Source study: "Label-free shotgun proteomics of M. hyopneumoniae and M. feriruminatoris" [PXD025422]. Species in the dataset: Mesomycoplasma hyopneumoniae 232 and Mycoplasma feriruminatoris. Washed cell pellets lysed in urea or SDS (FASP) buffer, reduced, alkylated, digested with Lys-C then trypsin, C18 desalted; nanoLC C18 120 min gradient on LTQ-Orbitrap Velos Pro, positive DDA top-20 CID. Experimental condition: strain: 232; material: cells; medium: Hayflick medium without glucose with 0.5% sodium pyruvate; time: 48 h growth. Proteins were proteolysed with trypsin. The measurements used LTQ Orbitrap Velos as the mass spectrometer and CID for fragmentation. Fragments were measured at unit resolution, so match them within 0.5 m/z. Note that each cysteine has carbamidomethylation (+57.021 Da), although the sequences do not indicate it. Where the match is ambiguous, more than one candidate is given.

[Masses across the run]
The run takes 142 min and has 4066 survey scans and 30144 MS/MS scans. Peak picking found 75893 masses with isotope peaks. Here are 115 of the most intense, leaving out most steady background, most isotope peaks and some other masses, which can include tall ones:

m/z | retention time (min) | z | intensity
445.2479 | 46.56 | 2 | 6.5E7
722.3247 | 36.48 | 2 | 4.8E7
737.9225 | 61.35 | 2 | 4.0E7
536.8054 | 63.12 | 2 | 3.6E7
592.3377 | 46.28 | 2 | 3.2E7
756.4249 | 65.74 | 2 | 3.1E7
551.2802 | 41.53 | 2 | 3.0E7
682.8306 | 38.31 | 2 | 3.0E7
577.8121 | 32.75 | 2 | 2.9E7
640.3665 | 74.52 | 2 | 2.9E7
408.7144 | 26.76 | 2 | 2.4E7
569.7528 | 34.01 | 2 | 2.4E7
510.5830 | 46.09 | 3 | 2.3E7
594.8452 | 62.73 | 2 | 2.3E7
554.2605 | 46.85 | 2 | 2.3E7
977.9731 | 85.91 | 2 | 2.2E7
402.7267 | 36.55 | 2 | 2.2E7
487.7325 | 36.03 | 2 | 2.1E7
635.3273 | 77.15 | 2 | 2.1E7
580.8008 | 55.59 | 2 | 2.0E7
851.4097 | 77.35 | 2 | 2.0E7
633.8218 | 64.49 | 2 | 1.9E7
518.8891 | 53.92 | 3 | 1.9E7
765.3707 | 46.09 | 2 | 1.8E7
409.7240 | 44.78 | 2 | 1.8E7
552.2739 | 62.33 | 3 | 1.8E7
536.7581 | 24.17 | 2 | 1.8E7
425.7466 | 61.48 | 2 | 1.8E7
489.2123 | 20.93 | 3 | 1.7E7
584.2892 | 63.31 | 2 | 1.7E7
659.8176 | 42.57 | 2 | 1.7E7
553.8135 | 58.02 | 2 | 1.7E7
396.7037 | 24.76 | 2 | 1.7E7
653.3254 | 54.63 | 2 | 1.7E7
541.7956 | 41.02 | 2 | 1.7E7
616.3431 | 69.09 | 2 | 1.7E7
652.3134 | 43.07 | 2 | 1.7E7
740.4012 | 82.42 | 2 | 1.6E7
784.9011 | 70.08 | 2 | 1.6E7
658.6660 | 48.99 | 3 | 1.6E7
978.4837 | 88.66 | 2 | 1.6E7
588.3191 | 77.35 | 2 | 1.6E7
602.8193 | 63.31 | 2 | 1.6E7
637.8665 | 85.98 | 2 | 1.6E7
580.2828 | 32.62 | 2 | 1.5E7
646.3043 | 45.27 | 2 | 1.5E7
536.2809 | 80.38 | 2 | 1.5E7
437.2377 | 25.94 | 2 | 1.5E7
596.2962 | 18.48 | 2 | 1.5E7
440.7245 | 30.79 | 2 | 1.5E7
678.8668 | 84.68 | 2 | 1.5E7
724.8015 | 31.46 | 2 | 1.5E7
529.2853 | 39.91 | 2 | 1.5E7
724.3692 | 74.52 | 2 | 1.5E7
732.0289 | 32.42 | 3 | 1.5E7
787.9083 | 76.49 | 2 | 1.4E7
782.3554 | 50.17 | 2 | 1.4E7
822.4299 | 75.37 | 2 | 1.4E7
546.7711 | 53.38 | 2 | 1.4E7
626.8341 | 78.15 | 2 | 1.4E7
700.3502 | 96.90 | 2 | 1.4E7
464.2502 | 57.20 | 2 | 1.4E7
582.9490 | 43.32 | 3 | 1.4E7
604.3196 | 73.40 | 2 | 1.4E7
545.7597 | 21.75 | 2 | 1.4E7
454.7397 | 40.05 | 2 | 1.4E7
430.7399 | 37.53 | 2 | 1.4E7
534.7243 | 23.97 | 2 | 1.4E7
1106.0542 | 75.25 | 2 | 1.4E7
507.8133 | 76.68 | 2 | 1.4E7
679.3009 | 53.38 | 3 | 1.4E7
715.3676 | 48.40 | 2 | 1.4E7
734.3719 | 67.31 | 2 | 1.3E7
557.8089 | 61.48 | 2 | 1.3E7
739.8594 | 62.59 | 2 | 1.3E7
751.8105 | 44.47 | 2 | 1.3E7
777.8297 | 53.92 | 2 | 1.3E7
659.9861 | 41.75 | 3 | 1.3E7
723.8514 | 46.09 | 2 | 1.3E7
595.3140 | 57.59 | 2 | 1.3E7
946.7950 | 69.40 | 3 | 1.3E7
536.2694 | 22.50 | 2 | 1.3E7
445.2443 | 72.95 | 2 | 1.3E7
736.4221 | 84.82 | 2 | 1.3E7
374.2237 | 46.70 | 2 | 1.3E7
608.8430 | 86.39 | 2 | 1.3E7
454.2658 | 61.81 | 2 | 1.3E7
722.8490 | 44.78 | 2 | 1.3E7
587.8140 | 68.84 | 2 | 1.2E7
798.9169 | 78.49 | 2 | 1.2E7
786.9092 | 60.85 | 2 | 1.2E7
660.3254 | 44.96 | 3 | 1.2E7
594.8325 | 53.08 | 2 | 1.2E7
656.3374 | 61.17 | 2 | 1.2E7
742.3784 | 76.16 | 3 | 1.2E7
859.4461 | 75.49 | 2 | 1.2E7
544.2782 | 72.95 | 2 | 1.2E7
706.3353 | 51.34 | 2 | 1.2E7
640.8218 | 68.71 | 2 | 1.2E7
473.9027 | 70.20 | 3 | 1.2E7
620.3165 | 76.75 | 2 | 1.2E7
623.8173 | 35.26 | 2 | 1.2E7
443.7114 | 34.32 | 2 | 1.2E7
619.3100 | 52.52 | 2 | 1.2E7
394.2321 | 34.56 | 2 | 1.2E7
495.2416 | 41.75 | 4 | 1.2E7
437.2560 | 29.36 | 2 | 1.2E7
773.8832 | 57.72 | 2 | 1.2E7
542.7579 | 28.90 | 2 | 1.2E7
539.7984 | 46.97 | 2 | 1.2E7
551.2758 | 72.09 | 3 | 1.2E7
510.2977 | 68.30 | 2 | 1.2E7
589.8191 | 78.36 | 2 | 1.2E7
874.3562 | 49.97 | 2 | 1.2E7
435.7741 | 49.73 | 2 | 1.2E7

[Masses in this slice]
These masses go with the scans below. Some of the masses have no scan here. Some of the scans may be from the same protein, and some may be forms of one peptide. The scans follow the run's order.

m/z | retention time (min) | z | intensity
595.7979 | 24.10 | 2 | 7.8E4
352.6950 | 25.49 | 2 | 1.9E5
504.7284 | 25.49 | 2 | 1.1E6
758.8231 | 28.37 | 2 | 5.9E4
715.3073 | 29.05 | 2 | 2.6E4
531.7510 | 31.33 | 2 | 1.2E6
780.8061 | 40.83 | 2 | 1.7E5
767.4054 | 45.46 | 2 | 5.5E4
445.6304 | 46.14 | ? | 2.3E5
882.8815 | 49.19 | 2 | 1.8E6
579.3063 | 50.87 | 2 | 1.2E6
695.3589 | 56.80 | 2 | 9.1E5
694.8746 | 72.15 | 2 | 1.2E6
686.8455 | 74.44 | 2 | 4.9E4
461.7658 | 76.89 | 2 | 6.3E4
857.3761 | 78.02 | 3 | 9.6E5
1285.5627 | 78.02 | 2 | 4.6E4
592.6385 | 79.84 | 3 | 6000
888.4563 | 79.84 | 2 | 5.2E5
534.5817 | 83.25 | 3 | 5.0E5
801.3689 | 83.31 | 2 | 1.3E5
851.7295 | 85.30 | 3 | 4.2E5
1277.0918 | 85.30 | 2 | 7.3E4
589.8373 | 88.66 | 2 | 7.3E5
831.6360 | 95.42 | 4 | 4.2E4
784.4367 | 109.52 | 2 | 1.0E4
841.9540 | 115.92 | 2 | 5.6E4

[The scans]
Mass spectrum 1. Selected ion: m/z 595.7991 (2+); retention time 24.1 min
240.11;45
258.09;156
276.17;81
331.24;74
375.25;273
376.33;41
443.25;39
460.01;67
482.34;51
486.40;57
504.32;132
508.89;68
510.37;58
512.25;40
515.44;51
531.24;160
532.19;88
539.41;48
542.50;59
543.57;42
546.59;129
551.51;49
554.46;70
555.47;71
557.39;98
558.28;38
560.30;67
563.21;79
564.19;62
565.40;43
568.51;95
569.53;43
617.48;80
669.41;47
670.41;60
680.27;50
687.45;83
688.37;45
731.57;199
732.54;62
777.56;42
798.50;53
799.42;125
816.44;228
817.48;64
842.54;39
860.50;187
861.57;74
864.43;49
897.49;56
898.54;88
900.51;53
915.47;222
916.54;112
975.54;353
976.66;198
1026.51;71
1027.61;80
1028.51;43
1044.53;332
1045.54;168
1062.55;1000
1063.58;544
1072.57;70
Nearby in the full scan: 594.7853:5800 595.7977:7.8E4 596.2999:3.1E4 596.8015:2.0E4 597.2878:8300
Fragment assignments: 276.17 = y2, 331.24 = b3, 375.25 = y3, 376.33 = y3+i, 443.25 = b4-NH3, 486.40 = y4-H2O, 504.32 = y4, 617.48 = y5, 669.41 = b6-H2O, 670.41 = b6-NH3, 687.45 = b6, 688.37 = b6+i, 731.57 = y6, 732.54 = y6+i, 798.50 = b7-H2O, 799.42 = b7-NH3, 816.44 = b7, 817.48 = b7+i, 842.54 = y7-H2O, 860.50 = y7, 861.57 = y7+i, 897.49 = b8-H2O, 898.54 = b8-NH3, 915.47 = b8, 916.54 = b8+i, 975.54 = y8, 976.66 = y8+i, 1026.51 = b9-H2O, 1027.61 = b9-NH3, 1028.51 = b9-NH3+i, 1044.53 = b9, 1062.55 = y9, 1063.58 = y9+i
Call: KSDENLEVEK 0.99
Source protein: Uncharacterized protein (mhp487, Q600G8, Mesomycoplasma hyopneumoniae)

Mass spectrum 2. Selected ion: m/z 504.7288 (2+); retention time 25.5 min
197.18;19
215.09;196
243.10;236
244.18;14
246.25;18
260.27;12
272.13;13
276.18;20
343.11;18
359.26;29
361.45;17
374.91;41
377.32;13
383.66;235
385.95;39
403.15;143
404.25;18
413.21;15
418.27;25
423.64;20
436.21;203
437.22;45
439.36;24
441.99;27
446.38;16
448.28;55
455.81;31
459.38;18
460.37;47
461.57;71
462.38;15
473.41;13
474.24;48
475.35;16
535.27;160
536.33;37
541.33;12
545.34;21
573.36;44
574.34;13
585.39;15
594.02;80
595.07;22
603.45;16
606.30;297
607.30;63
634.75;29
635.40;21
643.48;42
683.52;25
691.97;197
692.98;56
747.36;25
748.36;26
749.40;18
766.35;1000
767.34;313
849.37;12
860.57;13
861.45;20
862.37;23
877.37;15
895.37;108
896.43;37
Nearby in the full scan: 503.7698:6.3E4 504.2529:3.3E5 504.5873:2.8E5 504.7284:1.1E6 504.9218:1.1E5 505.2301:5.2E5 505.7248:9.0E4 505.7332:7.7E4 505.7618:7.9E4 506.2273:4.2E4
Fragment assignments: 215.09 = a2, 243.10 = b2, 276.18 = y2, 383.66 = y6(2+), 403.15 = b3, 404.25 = b3+i, 418.27 = y3-H2O, 436.21 = y3, 437.22 = y3+i, 448.28 = y7(2+), 474.24 = b4, 475.35 = b4+i, 535.27 = y4, 536.33 = y4+i, 545.34 = a5, 573.36 = b5, 574.34 = b5+i, 606.30 = y5, 607.30 = y5+i, 748.36 = y6-H2O, 766.35 = y6, 767.34 = y6+i, 862.37 = b7, 895.37 = y7, 896.43 = y7+i
Call: IECAVCEK 0.99
Source protein: Uncharacterized protein (mhp487, Q600G8, Mesomycoplasma hyopneumoniae)

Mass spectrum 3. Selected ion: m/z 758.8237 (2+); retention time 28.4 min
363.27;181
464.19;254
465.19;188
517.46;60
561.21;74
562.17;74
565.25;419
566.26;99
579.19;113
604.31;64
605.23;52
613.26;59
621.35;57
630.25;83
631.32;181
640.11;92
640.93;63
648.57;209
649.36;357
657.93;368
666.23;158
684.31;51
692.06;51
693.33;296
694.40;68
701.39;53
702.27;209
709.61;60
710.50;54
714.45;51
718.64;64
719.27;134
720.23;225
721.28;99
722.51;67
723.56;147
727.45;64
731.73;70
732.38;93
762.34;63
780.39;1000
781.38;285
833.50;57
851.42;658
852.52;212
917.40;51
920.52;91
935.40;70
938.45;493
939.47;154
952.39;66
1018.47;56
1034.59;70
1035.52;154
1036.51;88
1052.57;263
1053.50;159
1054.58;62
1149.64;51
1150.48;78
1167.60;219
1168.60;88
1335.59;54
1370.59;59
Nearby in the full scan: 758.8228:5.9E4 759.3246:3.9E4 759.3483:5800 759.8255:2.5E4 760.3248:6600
Fragment assignments: 363.27 = y3, 464.19 = y4, 465.19 = b4, 561.21 = b5-H2O, 562.17 = b5-NH3, 565.25 = y5, 566.26 = y5+i, 579.19 = b5, 657.93 = y12(2+), 666.23 = b6, 693.33 = y6, 694.40 = y6+i, 719.27 = b7-H2O, 720.23 = b7-NH3, 721.28 = b7-NH3+i, 762.34 = y7-H2O, 780.39 = y7, 781.38 = y7+i, 833.50 = y8-H2O, 851.42 = y8, 852.52 = y8+i, 920.52 = y9-H2O, 935.40 = b9-NH3, 938.45 = y9, 939.47 = y9+i, 952.39 = b9, 1034.59 = y10-H2O, 1035.52 = y10-NH3 or b10-H2O, 1052.57 = y10, 1149.64 = y11-H2O, 1150.48 = y11-NH3, 1167.60 = y11, 1168.60 = y11+i, 1370.59 = b13
Call: SDFDNSASQTTSEK 0.99
Source protein: Uncharacterized protein (mhp487, Q600G8, Mesomycoplasma hyopneumoniae)

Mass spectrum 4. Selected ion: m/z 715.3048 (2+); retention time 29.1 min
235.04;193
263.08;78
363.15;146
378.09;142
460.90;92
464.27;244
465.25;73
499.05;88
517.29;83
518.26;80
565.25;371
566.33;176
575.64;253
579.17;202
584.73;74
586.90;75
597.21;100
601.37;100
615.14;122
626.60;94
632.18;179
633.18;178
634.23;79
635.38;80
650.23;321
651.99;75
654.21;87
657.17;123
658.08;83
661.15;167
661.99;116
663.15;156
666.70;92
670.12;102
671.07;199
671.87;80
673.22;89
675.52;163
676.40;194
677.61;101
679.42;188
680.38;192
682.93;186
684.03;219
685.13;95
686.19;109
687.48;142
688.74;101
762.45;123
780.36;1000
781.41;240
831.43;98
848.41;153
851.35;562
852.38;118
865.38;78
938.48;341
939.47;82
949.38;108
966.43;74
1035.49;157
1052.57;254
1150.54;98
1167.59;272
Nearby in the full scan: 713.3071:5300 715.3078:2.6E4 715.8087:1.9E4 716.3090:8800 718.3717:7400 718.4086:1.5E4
Relative to scan 3, the neutral mass is about 87.04 Da lighter. Recurring here: that scan's y3, y4, y5, y7, y8, y9, y10 and y11. Shifted by that mass: scan 3's b4 to 378.09 (b3 here), b6 to 579.17 (b5 here), b9 to 865.38 (b8 here).
Fragment assignments: 235.04 = a2, 263.08 = b2, 363.15 = y3, 378.09 = b3, 464.27 = y4, 465.25 = y4+i, 565.25 = y5, 566.33 = y5+i, 579.17 = b5, 584.73 = y11(2+), 632.18 = b6-H2O, 650.23 = b6, 780.36 = y7, 781.41 = y7+i, 851.35 = y8, 852.38 = y8+i, 865.38 = b8, 938.48 = y9, 939.47 = y9+i, 949.38 = b9-NH3, 966.43 = b9, 1035.49 = y10-NH3, 1052.57 = y10, 1167.59 = y11
Call: DFDNSASQTTSEK 0.99
Source protein: Uncharacterized protein (mhp487, Q600G8, Mesomycoplasma hyopneumoniae)

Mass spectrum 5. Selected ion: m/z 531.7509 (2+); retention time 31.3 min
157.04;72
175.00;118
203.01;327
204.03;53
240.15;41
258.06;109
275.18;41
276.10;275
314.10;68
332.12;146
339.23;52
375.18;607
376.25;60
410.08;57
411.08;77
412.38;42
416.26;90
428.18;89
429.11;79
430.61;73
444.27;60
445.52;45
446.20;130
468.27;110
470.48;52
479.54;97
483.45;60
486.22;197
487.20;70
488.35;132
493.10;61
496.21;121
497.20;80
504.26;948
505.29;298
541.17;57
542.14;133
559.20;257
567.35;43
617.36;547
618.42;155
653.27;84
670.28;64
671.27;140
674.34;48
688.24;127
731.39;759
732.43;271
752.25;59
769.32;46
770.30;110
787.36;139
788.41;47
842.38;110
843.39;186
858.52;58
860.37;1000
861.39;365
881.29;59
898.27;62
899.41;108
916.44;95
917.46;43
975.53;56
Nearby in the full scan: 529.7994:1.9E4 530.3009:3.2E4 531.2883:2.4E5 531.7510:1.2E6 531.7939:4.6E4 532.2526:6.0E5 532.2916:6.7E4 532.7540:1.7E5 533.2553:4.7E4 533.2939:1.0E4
Compared with scan 1, the neutral mass is about 128.10 Da lighter. The peaks in common include scan 1's y2, y3, y4, y5, y6, y7 and y8. Moved by the same mass: scan 1's b3 to 203.01 (b2 here), b6 to 559.20 (b5 here), b7 to 688.24 (b6 here), b8 to 787.36 (b7 here), b9 to 916.44 (b8 here).
Fragment assignments: 175.00 = a2, 203.01 = b2, 258.06 = y2-H2O, 276.10 = y2, 314.10 = b3-H2O, 332.12 = b3, 375.18 = y3, 376.25 = y3+i, 428.18 = b4-H2O, 446.20 = b4, 486.22 = y4-H2O, 488.35 = y8(2+), 504.26 = y4, 505.29 = y4+i, 541.17 = b5-H2O, 542.14 = b5-NH3, 559.20 = b5, 617.36 = y5, 618.42 = y5+i, 670.28 = b6-H2O, 671.27 = b6-NH3, 688.24 = b6, 731.39 = y6, 732.43 = y6+i, 769.32 = b7-H2O, 770.30 = b7-NH3, 787.36 = b7, 788.41 = b7+i, 842.38 = y7-H2O, 843.39 = y7-NH3, 860.37 = y7, 861.39 = y7+i, 898.27 = b8-H2O, 899.41 = b8-NH3, 916.44 = b8, 917.46 = b8+i, 975.53 = y8
Call: SDENLEVEK 0.99
Source protein: Uncharacterized protein (mhp487, Q600G8, Mesomycoplasma hyopneumoniae)

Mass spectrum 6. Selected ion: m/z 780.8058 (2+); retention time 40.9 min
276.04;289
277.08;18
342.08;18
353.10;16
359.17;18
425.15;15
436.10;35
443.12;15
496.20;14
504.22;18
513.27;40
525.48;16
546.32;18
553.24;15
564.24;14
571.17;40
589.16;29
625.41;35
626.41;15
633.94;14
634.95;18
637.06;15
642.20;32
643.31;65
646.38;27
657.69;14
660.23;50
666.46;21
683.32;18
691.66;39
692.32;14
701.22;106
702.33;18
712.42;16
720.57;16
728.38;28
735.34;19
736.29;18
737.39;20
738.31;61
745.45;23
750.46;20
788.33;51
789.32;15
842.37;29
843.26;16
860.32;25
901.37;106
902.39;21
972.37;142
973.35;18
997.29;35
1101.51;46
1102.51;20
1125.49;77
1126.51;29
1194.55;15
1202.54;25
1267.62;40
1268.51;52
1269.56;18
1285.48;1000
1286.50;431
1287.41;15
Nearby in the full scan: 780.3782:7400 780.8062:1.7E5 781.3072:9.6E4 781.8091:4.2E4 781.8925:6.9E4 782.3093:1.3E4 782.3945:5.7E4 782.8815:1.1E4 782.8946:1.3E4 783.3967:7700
Fragment assignments: 276.04 = y2, 436.10 = y3, 571.17 = b5-H2O, 589.16 = b5, 642.20 = b6-H2O, 660.23 = b6, 666.46 = y11(2+), 701.22 = y5, 702.33 = y5+i, 788.33 = y6, 789.32 = y6+i, 842.37 = b8-H2O, 860.32 = b8, 901.37 = y7, 902.39 = y7+i, 972.37 = y8, 973.35 = y8+i, 997.29 = b9, 1101.51 = y9, 1102.51 = y9+i, 1125.49 = b10, 1126.51 = b10+i, 1202.54 = y10, 1267.62 = b11-H2O, 1268.51 = b11-NH3, 1269.56 = b11-NH3+i, 1285.48 = b11, 1286.50 = b11+i
Call: DNETEALSHQCPC 0.99
Source protein: Uncharacterized protein (mhp487, Q600G8, Mesomycoplasma hyopneumoniae)

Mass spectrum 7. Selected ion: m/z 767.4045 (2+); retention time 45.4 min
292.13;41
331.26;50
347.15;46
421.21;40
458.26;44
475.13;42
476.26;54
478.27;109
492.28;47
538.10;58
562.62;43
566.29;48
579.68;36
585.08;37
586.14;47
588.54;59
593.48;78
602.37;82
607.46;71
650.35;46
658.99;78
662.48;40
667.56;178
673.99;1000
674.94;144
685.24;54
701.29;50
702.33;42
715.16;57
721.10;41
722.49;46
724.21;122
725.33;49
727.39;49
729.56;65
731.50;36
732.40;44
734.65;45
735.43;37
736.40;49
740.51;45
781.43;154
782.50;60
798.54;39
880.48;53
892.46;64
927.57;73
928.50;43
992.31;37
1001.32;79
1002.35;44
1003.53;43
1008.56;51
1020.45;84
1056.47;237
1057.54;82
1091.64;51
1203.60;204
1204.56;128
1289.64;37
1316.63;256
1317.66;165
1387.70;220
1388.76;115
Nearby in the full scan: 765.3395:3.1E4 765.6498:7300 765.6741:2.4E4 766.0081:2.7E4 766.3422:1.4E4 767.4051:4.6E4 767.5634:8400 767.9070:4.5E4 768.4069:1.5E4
Fragment assignments: 331.26 = y3, 478.27 = y4, 602.37 = b10(2+), 607.46 = y5, 667.56 = y11(2+), 724.21 = y12(2+), 736.40 = y6, 781.43 = b7-NH3, 782.50 = b7-NH3+i, 798.54 = b7, 892.46 = y7, 927.57 = b8, 928.50 = b8+i, 1020.45 = y8, 1056.47 = b9, 1057.54 = b9+i, 1091.64 = y9, 1203.60 = b10, 1204.56 = b10+i, 1316.63 = b11, 1317.66 = b11+i, 1387.70 = b12, 1388.76 = b12+i
Call: SLNQAQREEFLAK 0.99
Source protein: Uncharacterized protein (mhp487, Q600G8, Mesomycoplasma hyopneumoniae)

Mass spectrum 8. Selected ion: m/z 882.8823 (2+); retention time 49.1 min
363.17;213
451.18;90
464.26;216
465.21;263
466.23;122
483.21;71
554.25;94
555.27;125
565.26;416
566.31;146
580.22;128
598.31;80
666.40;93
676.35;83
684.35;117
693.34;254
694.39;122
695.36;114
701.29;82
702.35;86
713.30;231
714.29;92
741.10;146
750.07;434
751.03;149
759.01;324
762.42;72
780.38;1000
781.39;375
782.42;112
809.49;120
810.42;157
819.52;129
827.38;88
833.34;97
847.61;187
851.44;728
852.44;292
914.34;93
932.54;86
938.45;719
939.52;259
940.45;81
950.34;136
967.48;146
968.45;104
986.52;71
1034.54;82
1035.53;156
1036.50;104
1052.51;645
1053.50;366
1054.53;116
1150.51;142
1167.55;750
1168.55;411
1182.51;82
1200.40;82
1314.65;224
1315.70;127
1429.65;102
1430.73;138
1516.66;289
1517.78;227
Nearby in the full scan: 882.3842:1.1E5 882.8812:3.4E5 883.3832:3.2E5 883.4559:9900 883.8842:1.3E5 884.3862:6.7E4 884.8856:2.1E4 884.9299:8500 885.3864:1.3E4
Relative to scan 3, this peptide measures about 248.12 Da heavier. The peaks in common include scan 3's y4, y5, y6, y7, y8, y9, y10 and y11. Moved by the same mass: that scan's b4 to 713.30 (b6 here), b5 to 827.38 (b7 here), b6 to 914.34 (b8 here), b9 to 1200.40 (b11 here).
Fragment assignments: 363.17 = y3, 451.18 = b4, 464.26 = y4, 565.26 = y5, 566.31 = y5+i, 580.22 = b5-H2O, 598.31 = b5, 676.35 = y6-NH3, 693.34 = y6, 694.39 = y6+i, 713.30 = b6, 714.29 = b6+i, 750.07 = y14-H2O(2+), 759.01 = y14(2+), 762.42 = y7-H2O, 780.38 = y7, 781.39 = y7+i, 827.38 = b7, 851.44 = y8, 852.44 = y8+i, 914.34 = b8, 938.45 = y9, 939.52 = y9+i, 967.48 = b9-H2O, 968.45 = b9-H2O+i, 1034.54 = y10-H2O, 1035.53 = y10-NH3, 1036.50 = y10-NH3+i, 1052.51 = y10, 1053.50 = y10+i, 1150.51 = y11-NH3, 1167.55 = y11, 1168.55 = y11+i, 1182.51 = b11-H2O, 1200.40 = b11, 1314.65 = y12, 1315.70 = y12+i, 1429.65 = y13, 1516.66 = y14, 1517.78 = y14+i
Call: TFSDFDNSASQTTSEK 0.99
Source protein: Uncharacterized protein (mhp487, Q600G8, Mesomycoplasma hyopneumoniae)

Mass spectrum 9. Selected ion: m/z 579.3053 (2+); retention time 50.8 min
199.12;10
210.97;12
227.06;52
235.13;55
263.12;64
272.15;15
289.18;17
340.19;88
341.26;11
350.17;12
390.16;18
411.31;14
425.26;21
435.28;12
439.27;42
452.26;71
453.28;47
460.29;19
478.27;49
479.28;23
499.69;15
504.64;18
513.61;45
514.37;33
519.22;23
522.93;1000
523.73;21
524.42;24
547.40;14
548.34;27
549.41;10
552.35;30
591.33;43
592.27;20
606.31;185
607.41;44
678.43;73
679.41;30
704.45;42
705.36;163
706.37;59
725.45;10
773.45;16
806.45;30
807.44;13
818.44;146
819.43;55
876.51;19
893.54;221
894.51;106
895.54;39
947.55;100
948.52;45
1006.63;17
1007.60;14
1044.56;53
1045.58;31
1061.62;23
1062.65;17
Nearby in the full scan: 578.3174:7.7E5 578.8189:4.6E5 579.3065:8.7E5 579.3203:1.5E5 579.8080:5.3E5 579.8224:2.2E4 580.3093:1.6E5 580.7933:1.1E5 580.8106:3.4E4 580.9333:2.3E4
Fragment assignments: 340.19 = b3, 425.26 = a4, 453.28 = b4, 519.22 = y4, 522.93 = y9(2+), 524.42 = a5, 552.35 = b5, 606.31 = y5, 607.41 = y5+i, 705.36 = y6, 706.37 = y6+i, 818.44 = y7, 819.43 = y7+i, 947.55 = y8, 948.52 = y8+i, 1044.56 = y9, 1045.58 = y9+i
Call: IPELVSENEK 0.99
Source protein: Uncharacterized protein (mhp487, Q600G8, Mesomycoplasma hyopneumoniae)

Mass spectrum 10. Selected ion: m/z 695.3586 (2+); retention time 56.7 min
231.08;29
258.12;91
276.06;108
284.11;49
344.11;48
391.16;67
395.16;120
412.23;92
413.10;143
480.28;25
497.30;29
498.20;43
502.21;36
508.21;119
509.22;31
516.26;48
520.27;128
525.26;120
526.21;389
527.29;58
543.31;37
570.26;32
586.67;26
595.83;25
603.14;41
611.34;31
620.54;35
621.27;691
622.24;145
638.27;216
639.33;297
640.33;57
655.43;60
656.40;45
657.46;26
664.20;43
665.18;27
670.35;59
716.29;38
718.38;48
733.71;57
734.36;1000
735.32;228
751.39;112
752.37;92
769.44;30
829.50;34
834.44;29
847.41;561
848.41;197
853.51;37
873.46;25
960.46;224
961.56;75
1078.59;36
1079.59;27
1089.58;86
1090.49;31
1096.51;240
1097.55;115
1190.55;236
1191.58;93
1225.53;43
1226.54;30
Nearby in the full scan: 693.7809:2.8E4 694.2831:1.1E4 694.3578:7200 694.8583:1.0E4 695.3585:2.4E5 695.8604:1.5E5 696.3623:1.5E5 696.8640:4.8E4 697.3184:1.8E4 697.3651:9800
Fragment assignments: 258.12 = y2-H2O, 276.06 = y2, 284.11 = b3-NH3, 391.16 = y3, 412.23 = b4-H2O, 413.10 = b4-NH3, 502.21 = y4-H2O, 520.27 = y4, 525.26 = b5-H2O, 526.21 = b5-NH3, 527.29 = b5-NH3+i, 543.31 = b5, 595.83 = y10(2+), 621.27 = y5, 622.24 = y5+i, 638.27 = b6-H2O, 639.33 = b6-NH3, 640.33 = b6-NH3+i, 656.40 = b6, 716.29 = y6-H2O, 734.36 = y6, 735.32 = y6+i, 751.39 = b7-H2O, 769.44 = b7, 829.50 = y7-H2O, 847.41 = y7, 848.41 = y7+i, 853.51 = b8-NH3, 960.46 = y8, 961.56 = y8+i, 1089.58 = y9, 1090.49 = y9+i, 1096.51 = b10-H2O, 1190.55 = y10, 1191.58 = y10+i, 1225.53 = b11-H2O
Call: QATELIITEDEK 0.99
Source protein: Uncharacterized protein (mhp487, Q600G8, Mesomycoplasma hyopneumoniae)

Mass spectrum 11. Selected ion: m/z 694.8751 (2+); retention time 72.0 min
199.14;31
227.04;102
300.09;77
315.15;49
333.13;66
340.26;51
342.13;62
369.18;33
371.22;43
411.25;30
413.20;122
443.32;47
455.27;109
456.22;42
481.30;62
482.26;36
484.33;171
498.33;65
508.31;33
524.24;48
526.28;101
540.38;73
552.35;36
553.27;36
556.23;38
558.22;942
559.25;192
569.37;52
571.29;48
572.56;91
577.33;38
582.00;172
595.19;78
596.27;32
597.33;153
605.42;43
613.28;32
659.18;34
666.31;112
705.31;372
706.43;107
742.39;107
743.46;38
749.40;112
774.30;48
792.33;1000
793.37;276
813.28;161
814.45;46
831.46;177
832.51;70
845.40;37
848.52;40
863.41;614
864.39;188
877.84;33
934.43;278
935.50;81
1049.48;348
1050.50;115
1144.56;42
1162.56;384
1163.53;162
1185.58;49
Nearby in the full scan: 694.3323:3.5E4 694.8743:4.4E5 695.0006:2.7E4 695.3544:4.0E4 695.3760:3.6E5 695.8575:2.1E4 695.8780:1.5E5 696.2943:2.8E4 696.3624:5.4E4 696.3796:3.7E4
Fragment assignments: 199.14 = a2, 227.04 = b2, 315.15 = y3-H2O, 333.13 = y3, 340.26 = b3, 455.27 = b4, 456.22 = b4+i, 498.33 = a5, 508.31 = b5-H2O, 526.28 = b5, 558.22 = y5, 559.25 = y5+i, 569.37 = a6, 582.00 = y11(2+), 597.33 = b6, 666.31 = b7-H2O, 705.31 = y6, 706.43 = y6+i, 774.30 = y7-H2O, 792.33 = y7, 793.37 = y7+i, 831.46 = b8, 832.51 = b8+i, 845.40 = y8-H2O, 863.41 = y8, 864.39 = y8+i, 934.43 = y9, 935.50 = y9+i, 1049.48 = y10, 1050.50 = y10+i, 1144.56 = y11-H2O, 1162.56 = y11, 1163.53 = y11+i, 1185.58 = b11
Call: ILLDAASFPQEGK 0.99
Source protein: Uncharacterized protein (mhp487, Q600G8, Mesomycoplasma hyopneumoniae)

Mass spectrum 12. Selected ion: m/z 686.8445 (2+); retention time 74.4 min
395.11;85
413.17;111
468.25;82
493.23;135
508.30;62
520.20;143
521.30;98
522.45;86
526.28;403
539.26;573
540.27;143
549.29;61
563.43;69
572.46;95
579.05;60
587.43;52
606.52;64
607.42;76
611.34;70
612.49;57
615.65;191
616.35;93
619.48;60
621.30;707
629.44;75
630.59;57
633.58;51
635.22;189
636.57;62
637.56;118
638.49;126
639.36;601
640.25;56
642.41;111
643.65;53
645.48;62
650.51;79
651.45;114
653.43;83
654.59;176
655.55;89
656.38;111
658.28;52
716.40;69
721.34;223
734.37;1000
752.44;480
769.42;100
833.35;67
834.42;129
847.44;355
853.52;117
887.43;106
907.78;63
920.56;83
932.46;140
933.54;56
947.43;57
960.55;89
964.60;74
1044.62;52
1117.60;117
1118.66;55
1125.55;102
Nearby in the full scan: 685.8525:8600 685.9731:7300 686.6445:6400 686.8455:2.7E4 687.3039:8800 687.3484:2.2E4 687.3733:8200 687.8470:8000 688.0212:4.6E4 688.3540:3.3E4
Against scan 10, this peptide measures about 17.03 Da lighter. Recurring here: scan 10's y4, y5, y6, y7 and y8. Moved by the same mass: scan 10's b5 to 526.28, b6 to 639.36, b7 to 752.44.
Fragment assignments: 395.11 = b4-H2O, 413.17 = b4, 508.30 = b5-H2O, 520.20 = y4, 526.28 = b5, 611.34 = a6, 621.30 = y5, 639.36 = b6, 640.25 = b6+i, 716.40 = y6-H2O, 734.37 = y6, 752.44 = b7, 847.44 = y7, 853.52 = b8, 960.55 = y8, 964.60 = b9-H2O
Call: (-17.03)-QATELIITEDEK 0.90
Source protein: Uncharacterized protein (mhp487, Q600G8, Mesomycoplasma hyopneumoniae)

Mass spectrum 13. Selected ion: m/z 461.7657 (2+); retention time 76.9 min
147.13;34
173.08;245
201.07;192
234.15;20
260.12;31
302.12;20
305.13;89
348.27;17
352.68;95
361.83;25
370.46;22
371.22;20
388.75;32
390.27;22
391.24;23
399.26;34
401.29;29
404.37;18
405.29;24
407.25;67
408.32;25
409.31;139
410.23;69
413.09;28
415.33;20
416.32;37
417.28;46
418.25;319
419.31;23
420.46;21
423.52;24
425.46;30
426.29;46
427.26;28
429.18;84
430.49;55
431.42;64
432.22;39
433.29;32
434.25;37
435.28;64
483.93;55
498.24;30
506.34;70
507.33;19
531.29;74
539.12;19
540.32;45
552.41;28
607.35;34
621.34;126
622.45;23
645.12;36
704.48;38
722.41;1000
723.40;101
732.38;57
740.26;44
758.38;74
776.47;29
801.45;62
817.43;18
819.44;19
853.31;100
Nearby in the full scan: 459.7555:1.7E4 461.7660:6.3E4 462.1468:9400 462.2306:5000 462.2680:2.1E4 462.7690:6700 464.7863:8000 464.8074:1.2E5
Fragment assignments: 147.13 = y1, 173.08 = a2, 201.07 = b2, 260.12 = y2, 302.12 = b3, 352.68 = y6-H2O(2+), 390.27 = y3-NH3, 399.26 = b4-H2O, 407.25 = y3, 408.32 = y3+i, 409.31 = y7-H2O(2+), 417.28 = b4, 418.25 = y7(2+), 498.24 = b5-H2O, 506.34 = y4, 507.33 = y4+i, 621.34 = y5, 622.45 = y5+i, 704.48 = y6-H2O, 722.41 = y6, 723.40 = y6+i, 758.38 = b7-H2O, 776.47 = b7, 817.43 = y7-H2O
Call: SLTDVFLK 0.99
Source protein: Uncharacterized protein (mhp487, Q600G8, Mesomycoplasma hyopneumoniae)

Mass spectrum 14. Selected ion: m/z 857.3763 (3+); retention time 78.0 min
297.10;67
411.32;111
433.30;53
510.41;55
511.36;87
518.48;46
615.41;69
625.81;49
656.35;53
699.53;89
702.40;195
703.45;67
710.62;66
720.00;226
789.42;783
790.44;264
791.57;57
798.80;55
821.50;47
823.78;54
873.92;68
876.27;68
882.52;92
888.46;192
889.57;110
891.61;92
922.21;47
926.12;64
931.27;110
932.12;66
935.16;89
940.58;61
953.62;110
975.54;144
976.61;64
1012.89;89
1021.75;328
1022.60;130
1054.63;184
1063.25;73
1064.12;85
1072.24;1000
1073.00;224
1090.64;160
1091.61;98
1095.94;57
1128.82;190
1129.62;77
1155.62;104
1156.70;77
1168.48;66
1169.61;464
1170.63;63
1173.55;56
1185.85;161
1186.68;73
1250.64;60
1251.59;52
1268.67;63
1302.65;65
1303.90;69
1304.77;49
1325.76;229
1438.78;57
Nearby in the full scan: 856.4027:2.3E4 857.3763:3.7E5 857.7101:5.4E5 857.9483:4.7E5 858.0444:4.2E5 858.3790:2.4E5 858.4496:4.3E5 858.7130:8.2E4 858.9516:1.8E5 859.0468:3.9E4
Fragment assignments: 297.10 = b3-H2O, 511.36 = b5-H2O, 615.41 = y5, 625.81 = y11(2+), 699.53 = y12(2+), 702.40 = y6, 703.45 = y6+i, 789.42 = y7, 790.44 = y7+i, 882.52 = b15-H2O(2+), 888.46 = y8, 889.57 = y8+i, 891.61 = b15(2+), 926.12 = b16-H2O(2+), 935.16 = b16(2+), 975.54 = y9, 976.61 = y9+i, 1021.75 = y17(2+), 1072.24 = y18(2+), 1090.64 = y10, 1091.61 = y10+i, 1128.82 = y19(2+), 1155.62 = b10-H2O, 1156.70 = b10-H2O+i, 1173.55 = b10, 1185.85 = y20(2+), 1250.64 = y11, 1251.59 = y11+i, 1302.65 = b11-H2O
Call: EANITYQHSEFCDSVSSFSSFK 0.99
Source protein: Uncharacterized protein (mhp487, Q600G8, Mesomycoplasma hyopneumoniae)

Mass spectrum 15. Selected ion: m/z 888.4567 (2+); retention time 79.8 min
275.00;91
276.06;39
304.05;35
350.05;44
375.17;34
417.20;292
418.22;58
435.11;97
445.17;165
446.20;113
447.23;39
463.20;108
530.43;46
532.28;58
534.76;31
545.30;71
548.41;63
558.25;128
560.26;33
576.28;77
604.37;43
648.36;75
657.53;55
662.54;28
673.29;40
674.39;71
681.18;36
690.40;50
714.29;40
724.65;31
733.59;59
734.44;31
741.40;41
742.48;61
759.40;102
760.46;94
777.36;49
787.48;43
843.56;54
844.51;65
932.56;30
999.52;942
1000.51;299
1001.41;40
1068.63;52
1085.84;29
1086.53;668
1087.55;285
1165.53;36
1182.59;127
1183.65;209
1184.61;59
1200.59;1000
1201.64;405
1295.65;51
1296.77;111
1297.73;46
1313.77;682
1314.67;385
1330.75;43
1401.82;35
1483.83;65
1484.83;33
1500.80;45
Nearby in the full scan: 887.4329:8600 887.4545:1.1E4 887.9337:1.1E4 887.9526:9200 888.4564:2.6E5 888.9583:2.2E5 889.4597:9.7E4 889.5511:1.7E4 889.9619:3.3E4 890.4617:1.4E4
Fragment assignments: 275.00 = b2-H2O, 350.05 = b3, 375.17 = y3, 435.11 = a4, 445.17 = b4-H2O, 446.20 = y4, 447.23 = y4+i, 463.20 = b4, 545.30 = y5, 548.41 = a5, 558.25 = b5-H2O, 576.28 = b5, 673.29 = b6-NH3, 674.39 = y6, 690.40 = b6, 742.48 = y14(2+), 759.40 = b7-H2O, 777.36 = b7, 787.48 = y7, 999.52 = y9, 1000.51 = y9+i, 1068.63 = y10-H2O, 1086.53 = y10, 1087.55 = y10+i, 1182.59 = y11-H2O, 1183.65 = y11-NH3, 1184.61 = y11-NH3+i, 1200.59 = y11, 1201.64 = y11+i, 1295.65 = y12-H2O, 1313.77 = y12, 1314.67 = y12+i, 1330.75 = b12, 1483.83 = y14, 1484.83 = y14+i, 1500.80 = b14
Call: EYGIINSPDLEVAVEK 0.99
Source protein: Uncharacterized protein (mhp487, Q600G8, Mesomycoplasma hyopneumoniae)

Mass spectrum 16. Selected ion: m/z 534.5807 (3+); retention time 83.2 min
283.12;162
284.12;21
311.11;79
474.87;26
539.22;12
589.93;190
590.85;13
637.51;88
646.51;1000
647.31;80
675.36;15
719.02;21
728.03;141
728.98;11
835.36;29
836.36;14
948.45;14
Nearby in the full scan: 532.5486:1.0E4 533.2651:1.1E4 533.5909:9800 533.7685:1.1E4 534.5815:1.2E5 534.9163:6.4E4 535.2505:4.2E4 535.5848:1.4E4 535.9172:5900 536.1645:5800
Fragment assignments: 283.12 = a2, 311.11 = b2, 474.87 = y7(2+), 589.93 = y9(2+), 637.51 = y10-H2O(2+), 646.51 = y10(2+), 675.36 = y5, 719.02 = y11-H2O(2+), 728.03 = y11(2+), 835.36 = y6, 836.36 = y6+i, 948.45 = y7
Call: FYLTEICDEFHK 0.99
Source protein: Uncharacterized protein (mhp487, Q600G8, Mesomycoplasma hyopneumoniae)

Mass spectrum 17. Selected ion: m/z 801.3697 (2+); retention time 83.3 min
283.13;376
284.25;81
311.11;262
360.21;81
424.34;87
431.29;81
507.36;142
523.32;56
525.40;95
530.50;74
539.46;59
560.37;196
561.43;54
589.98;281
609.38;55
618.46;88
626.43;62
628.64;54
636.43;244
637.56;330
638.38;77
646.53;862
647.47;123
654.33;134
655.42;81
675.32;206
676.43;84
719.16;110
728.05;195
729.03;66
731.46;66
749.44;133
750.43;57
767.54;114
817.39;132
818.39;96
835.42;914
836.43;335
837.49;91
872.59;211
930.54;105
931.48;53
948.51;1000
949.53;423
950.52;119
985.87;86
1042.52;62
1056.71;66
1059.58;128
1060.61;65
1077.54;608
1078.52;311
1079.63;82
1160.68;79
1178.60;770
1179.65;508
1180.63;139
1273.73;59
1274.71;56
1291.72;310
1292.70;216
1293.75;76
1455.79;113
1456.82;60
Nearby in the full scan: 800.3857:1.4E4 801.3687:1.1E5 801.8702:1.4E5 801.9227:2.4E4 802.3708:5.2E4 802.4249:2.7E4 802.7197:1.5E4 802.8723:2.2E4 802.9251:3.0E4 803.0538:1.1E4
Same neutral mass as scan 16, in a different charge state and at about the same time. Shared peaks include that scan's b2, y5, y6, y7, y9(2+), y10(2+) and y11(2+).
Fragment assignments: 283.13 = a2, 284.25 = y2, 311.11 = b2, 424.34 = b3, 431.29 = y3, 507.36 = b4-H2O, 525.40 = b4, 530.50 = y8-H2O(2+), 539.46 = y8(2+), 560.37 = y4, 561.43 = y4+i, 589.98 = y9(2+), 626.43 = a5, 636.43 = b5-H2O, 637.56 = y10-H2O(2+), 646.53 = y10(2+), 654.33 = b5, 675.32 = y5, 676.43 = y5+i, 728.05 = y11(2+), 749.44 = b6-H2O, 750.43 = b6-H2O+i, 767.54 = b6, 817.39 = y6-H2O, 835.42 = y6, 836.43 = y6+i, 930.54 = y7-H2O, 948.51 = y7, 949.53 = y7+i, 1042.52 = b8, 1059.58 = y8-H2O, 1060.61 = y8-H2O+i, 1077.54 = y8, 1078.52 = y8+i, 1160.68 = y9-H2O, 1178.60 = y9, 1179.65 = y9+i, 1273.73 = y10-H2O, 1291.72 = y10, 1292.70 = y10+i, 1455.79 = b11, 1456.82 = b11+i
Call: FYLTEICDEFHK 0.99
Source protein: Uncharacterized protein (mhp487, Q600G8, Mesomycoplasma hyopneumoniae)

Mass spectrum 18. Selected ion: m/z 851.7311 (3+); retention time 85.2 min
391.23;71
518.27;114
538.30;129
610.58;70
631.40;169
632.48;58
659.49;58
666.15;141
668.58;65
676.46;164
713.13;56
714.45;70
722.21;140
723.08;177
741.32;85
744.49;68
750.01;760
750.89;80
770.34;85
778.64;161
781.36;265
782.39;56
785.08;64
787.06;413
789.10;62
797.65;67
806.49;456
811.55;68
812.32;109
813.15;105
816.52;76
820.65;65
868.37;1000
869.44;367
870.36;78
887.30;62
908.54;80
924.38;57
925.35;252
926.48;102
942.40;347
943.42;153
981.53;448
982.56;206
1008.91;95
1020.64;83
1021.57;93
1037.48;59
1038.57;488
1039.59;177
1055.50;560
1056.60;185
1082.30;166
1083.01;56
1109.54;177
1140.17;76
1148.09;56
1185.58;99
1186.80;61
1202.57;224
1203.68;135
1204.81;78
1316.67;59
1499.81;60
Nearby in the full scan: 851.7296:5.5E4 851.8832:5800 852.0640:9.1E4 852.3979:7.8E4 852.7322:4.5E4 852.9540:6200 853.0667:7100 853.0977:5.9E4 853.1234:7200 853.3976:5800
Fragment assignments: 391.23 = y3, 538.30 = y4, 676.46 = y11(2+), 723.08 = b12(2+), 741.32 = y12-NH3(2+) or y12-H2O(2+), 750.01 = y12(2+), 781.36 = y6, 782.39 = y6+i, 787.06 = b13(2+), 806.49 = y13(2+), 812.32 = b7-NH3, 868.37 = y7, 869.44 = y7+i, 924.38 = b8-H2O, 925.35 = b8-NH3, 926.48 = b8-NH3+i, 942.40 = b8, 943.42 = b8+i, 981.53 = y8, 982.56 = y8+i, 1008.91 = b17(2+), 1037.48 = b9-H2O, 1038.57 = b9-NH3, 1039.59 = b9-NH3+i, 1055.50 = b9, 1056.60 = b9+i, 1082.30 = b18(2+), 1109.54 = y9, 1185.58 = b10-NH3, 1202.57 = b10, 1203.68 = b10+i, 1316.67 = b11
Call: LENQDDNLIFNQQISDQFDEK 0.99
Source protein: Uncharacterized protein (mhp487, Q600G8, Mesomycoplasma hyopneumoniae)

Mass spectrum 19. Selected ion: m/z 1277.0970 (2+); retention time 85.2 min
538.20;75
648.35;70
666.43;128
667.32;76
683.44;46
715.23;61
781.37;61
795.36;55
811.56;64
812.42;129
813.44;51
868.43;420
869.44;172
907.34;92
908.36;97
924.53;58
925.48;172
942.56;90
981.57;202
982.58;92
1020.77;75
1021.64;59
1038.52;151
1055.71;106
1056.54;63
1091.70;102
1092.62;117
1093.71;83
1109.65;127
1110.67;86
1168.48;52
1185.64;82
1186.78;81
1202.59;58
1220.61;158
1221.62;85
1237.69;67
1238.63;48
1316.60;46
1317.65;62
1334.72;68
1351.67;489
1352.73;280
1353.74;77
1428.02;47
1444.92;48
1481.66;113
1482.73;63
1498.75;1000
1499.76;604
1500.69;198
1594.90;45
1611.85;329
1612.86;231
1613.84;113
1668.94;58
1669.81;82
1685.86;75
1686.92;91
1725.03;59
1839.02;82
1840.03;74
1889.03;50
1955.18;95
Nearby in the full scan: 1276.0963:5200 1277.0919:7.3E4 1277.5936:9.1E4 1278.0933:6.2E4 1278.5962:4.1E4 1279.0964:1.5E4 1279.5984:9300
The same neutral mass as scan 18, at another charge and at about the same time. Recurring here: scan 18's b9, b10, b11, y4, y6, y7, y8 and y9.
Fragment assignments: 538.20 = y4, 648.35 = y5-H2O, 666.43 = y5, 715.23 = b6, 781.37 = y6, 811.56 = b7-H2O, 812.42 = b7-NH3, 813.44 = b7-NH3+i, 868.43 = y7, 869.44 = y7+i, 924.53 = b8-H2O, 925.48 = b8-NH3, 942.56 = b8, 981.57 = y8, 982.58 = y8+i, 1038.52 = b9-NH3, 1055.71 = b9, 1056.54 = b9+i, 1092.62 = y9-NH3, 1093.71 = y9-NH3+i, 1109.65 = y9, 1110.67 = y9+i, 1185.64 = b10-NH3, 1202.59 = b10, 1220.61 = y10-NH3 or y20(2+), 1237.69 = y10, 1238.63 = y10+i, 1316.60 = b11, 1334.72 = y11-NH3, 1351.67 = y11, 1352.73 = y11+i, 1444.92 = b12, 1481.66 = y12-NH3, 1482.73 = y12-NH3+i, 1498.75 = y12, 1499.76 = y12+i, 1594.90 = y13-NH3, 1611.85 = y13, 1612.86 = y13+i, 1668.94 = b14-NH3, 1685.86 = b14, 1686.92 = b14+i, 1725.03 = y14, 1839.02 = y15, 1840.03 = y15+i
Call: LENQDDNLIFNQQISDQFDEK 0.99
Source protein: Uncharacterized protein (mhp487, Q600G8, Mesomycoplasma hyopneumoniae)

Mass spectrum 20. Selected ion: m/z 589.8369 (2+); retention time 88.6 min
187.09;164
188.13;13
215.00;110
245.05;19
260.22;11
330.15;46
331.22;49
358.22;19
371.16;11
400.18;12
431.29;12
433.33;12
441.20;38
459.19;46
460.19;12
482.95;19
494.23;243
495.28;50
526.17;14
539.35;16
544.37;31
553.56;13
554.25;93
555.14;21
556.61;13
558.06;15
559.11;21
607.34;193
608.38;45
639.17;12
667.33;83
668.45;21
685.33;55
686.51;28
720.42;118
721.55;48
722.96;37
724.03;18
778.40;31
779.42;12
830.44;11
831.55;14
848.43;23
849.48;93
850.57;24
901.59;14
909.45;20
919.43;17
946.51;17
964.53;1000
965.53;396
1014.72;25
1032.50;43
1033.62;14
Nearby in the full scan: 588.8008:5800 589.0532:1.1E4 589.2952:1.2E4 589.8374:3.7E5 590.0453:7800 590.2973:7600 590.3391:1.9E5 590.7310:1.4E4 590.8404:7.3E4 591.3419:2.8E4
Fragment assignments: 187.09 = a2, 215.00 = b2, 330.15 = b3, 331.22 = y3, 441.20 = b4-H2O, 459.19 = b4, 460.19 = b4+i, 494.23 = y4, 495.28 = y4+i, 554.25 = b5-H2O, 555.14 = b5-H2O+i, 607.34 = y5, 608.38 = y5+i, 667.33 = b6-H2O, 668.45 = b6-H2O+i, 685.33 = b6, 686.51 = b6+i, 720.42 = y6, 721.55 = y6+i, 848.43 = b7, 849.48 = y7, 850.57 = y7+i, 919.43 = b8, 964.53 = y8, 965.53 = y8+i, 1032.50 = b9, 1033.62 = b9+i
Call: TIDEILYAIK 0.99
Source protein: Uncharacterized protein (mhp487, Q600G8, Mesomycoplasma hyopneumoniae)

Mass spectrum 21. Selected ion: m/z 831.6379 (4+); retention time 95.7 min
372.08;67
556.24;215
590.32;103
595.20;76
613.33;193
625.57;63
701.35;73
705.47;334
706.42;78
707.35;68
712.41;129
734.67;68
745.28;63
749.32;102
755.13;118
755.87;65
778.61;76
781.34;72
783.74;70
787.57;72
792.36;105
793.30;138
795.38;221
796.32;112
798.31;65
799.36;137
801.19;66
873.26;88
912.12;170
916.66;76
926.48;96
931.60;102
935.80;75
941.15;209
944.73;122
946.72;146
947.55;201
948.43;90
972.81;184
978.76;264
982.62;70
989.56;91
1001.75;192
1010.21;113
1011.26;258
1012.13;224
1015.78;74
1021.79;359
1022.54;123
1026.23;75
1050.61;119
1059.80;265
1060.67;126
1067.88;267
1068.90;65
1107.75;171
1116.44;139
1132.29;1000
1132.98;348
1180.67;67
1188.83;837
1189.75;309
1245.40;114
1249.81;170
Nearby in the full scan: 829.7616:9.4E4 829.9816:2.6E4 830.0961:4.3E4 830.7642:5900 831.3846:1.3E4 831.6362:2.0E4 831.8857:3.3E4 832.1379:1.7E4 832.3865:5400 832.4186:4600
Fragment assignments: 590.32 = y5, 705.47 = y6, 706.42 = y6+i, 712.41 = b18(3+), 941.15 = b24(3+), 946.72 = b16(2+), 947.55 = y8, 948.43 = y8+i, 978.76 = b25(3+), 1011.26 = b17(2+), 1021.79 = b26(3+), 1059.80 = b27(3+), 1067.88 = b18(2+), 1132.29 = b19(2+), 1188.83 = b20(2+), 1245.40 = b21(2+)
Call: DNETEALSHQCPCHLVELEILEDSLENK as its M+1 isotope 0.70; alternatively DN(+0.98)ETEALSHQCPCHLVELEILEDSLENK 0.10; alternatively DNETEALSHQ(+0.98)CPCHLVELEILEDSLENK 0.05
The extra dalton could be deamidation or an isotope peak.
Source protein: Uncharacterized protein (mhp487, Q600G8, Mesomycoplasma hyopneumoniae)

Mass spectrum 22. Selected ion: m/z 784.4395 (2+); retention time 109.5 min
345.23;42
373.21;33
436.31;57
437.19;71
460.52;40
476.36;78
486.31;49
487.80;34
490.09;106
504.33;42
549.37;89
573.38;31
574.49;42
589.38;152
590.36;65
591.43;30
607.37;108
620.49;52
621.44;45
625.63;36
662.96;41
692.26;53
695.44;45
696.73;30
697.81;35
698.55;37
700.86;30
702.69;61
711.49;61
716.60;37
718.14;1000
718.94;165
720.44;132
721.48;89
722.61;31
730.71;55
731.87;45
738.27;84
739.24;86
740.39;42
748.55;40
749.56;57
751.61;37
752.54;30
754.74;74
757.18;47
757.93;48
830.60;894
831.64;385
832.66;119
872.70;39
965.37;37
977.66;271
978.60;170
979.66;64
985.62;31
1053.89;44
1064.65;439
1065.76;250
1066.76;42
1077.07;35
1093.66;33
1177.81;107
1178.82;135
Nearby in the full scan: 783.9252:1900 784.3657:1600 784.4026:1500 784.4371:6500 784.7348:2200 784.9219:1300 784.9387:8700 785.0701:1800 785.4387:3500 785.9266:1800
Fragment assignments: 373.21 = b4-H2O, 436.31 = y3, 476.36 = a5, 486.31 = b5-H2O, 504.33 = b5, 549.37 = y4, 573.38 = b6-H2O, 589.38 = y10(2+), 620.49 = y5, 720.44 = b7-H2O, 830.60 = y7, 831.64 = y7+i, 977.66 = y8, 978.60 = y8+i, 1064.65 = y9, 1065.76 = y9+i, 1177.81 = y10
Call: FGSVISFPLAINFR 0.90
Source protein: Uncharacterized protein (mhp487, Q600G8, Mesomycoplasma hyopneumoniae)

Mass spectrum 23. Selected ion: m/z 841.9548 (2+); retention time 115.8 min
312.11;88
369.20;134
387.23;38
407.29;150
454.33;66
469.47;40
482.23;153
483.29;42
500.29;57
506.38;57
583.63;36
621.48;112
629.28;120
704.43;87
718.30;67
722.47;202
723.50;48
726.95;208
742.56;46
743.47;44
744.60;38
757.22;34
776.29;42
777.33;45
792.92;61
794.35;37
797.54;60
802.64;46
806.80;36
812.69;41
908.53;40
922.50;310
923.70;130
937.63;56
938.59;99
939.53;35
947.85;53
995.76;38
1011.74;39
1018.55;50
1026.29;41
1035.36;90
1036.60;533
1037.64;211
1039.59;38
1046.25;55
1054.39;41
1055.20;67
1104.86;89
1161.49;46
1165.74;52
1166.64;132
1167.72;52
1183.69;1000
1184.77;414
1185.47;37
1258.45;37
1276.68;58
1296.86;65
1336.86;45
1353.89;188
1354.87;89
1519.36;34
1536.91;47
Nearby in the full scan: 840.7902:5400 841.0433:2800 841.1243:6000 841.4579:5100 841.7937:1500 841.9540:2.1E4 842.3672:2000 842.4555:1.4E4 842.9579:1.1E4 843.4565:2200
Relative to scan 13, the neutral mass is about 760.38 Da heavier. The peaks in common include that scan's y3, y4, y5 and y6.
Fragment assignments: 312.11 = b3-H2O, 369.20 = b4-H2O, 387.23 = b4, 407.29 = y3, 482.23 = b5-H2O, 500.29 = b5, 506.38 = y4, 621.48 = y5, 629.28 = b6-H2O, 704.43 = y6-H2O, 722.47 = y6, 723.50 = y6+i, 726.95 = y13(2+), 922.50 = y8, 923.70 = y8+i, 1018.55 = y9-H2O, 1036.60 = y9, 1037.64 = y9+i, 1165.74 = y10-H2O, 1166.64 = y10-NH3, 1167.72 = y10-NH3+i, 1183.69 = y10, 1184.77 = y10+i, 1276.68 = b12, 1296.86 = y11, 1336.86 = y12-NH3, 1353.89 = y12, 1354.87 = y12+i
Call: ETVGIFNSLTDVFLK 0.99
Source protein: Uncharacterized protein (mhp487, Q600G8, Mesomycoplasma hyopneumoniae)

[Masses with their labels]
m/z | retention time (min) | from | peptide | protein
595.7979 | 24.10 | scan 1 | KSDENLEVEK | mhp487
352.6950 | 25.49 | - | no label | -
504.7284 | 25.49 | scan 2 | IECAVCEK | mhp487
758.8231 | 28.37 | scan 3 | SDFDNSASQTTSEK | mhp487
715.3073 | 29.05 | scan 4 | DFDNSASQTTSEK | mhp487
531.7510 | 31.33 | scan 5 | SDENLEVEK | mhp487
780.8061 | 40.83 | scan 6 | DNETEALSHQCPC | mhp487
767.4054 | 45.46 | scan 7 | SLNQAQREEFLAK | mhp487
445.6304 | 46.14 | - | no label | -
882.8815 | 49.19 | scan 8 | TFSDFDNSASQTTSEK | mhp487
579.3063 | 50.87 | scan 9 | IPELVSENEK | mhp487
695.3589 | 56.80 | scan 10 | QATELIITEDEK | mhp487
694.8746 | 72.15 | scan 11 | ILLDAASFPQEGK | mhp487
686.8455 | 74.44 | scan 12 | (-17.03)-QATELIITEDEK | mhp487
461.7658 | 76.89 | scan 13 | SLTDVFLK | mhp487
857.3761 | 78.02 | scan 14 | EANITYQHSEFCDSVSSFSSFK | mhp487
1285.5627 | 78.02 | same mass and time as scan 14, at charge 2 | EANITYQHSEFCDSVSSFSSFK | mhp487
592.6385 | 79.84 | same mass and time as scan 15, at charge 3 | EYGIINSPDLEVAVEK | mhp487
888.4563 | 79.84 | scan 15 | EYGIINSPDLEVAVEK | mhp487
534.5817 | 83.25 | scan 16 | FYLTEICDEFHK | mhp487
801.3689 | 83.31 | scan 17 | FYLTEICDEFHK | mhp487
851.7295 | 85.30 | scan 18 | LENQDDNLIFNQQISDQFDEK | mhp487
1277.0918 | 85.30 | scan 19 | LENQDDNLIFNQQISDQFDEK | mhp487
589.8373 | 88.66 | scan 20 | TIDEILYAIK | mhp487
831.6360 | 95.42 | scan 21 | DNETEALSHQCPCHLVELEILEDSLENK as its M+1 isotope (uncertain) | mhp487
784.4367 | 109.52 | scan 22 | FGSVISFPLAINFR | mhp487
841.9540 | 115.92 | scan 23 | ETVGIFNSLTDVFLK | mhp487

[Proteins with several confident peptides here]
- Scans 1, 2, 3, 4, 5, 6, 7, 8, 9, 10, 11, 12, 13, 14, 15, 16, 17, 18, 19, 20, 21, 22 and 23: 20 peptides of Uncharacterized protein (mhp487, Q600G8, Mesomycoplasma hyopneumoniae). These scans cover residues 9-20, 33-47, 65-107, 127-148, 156-245 and 279-316 of its 879 residues.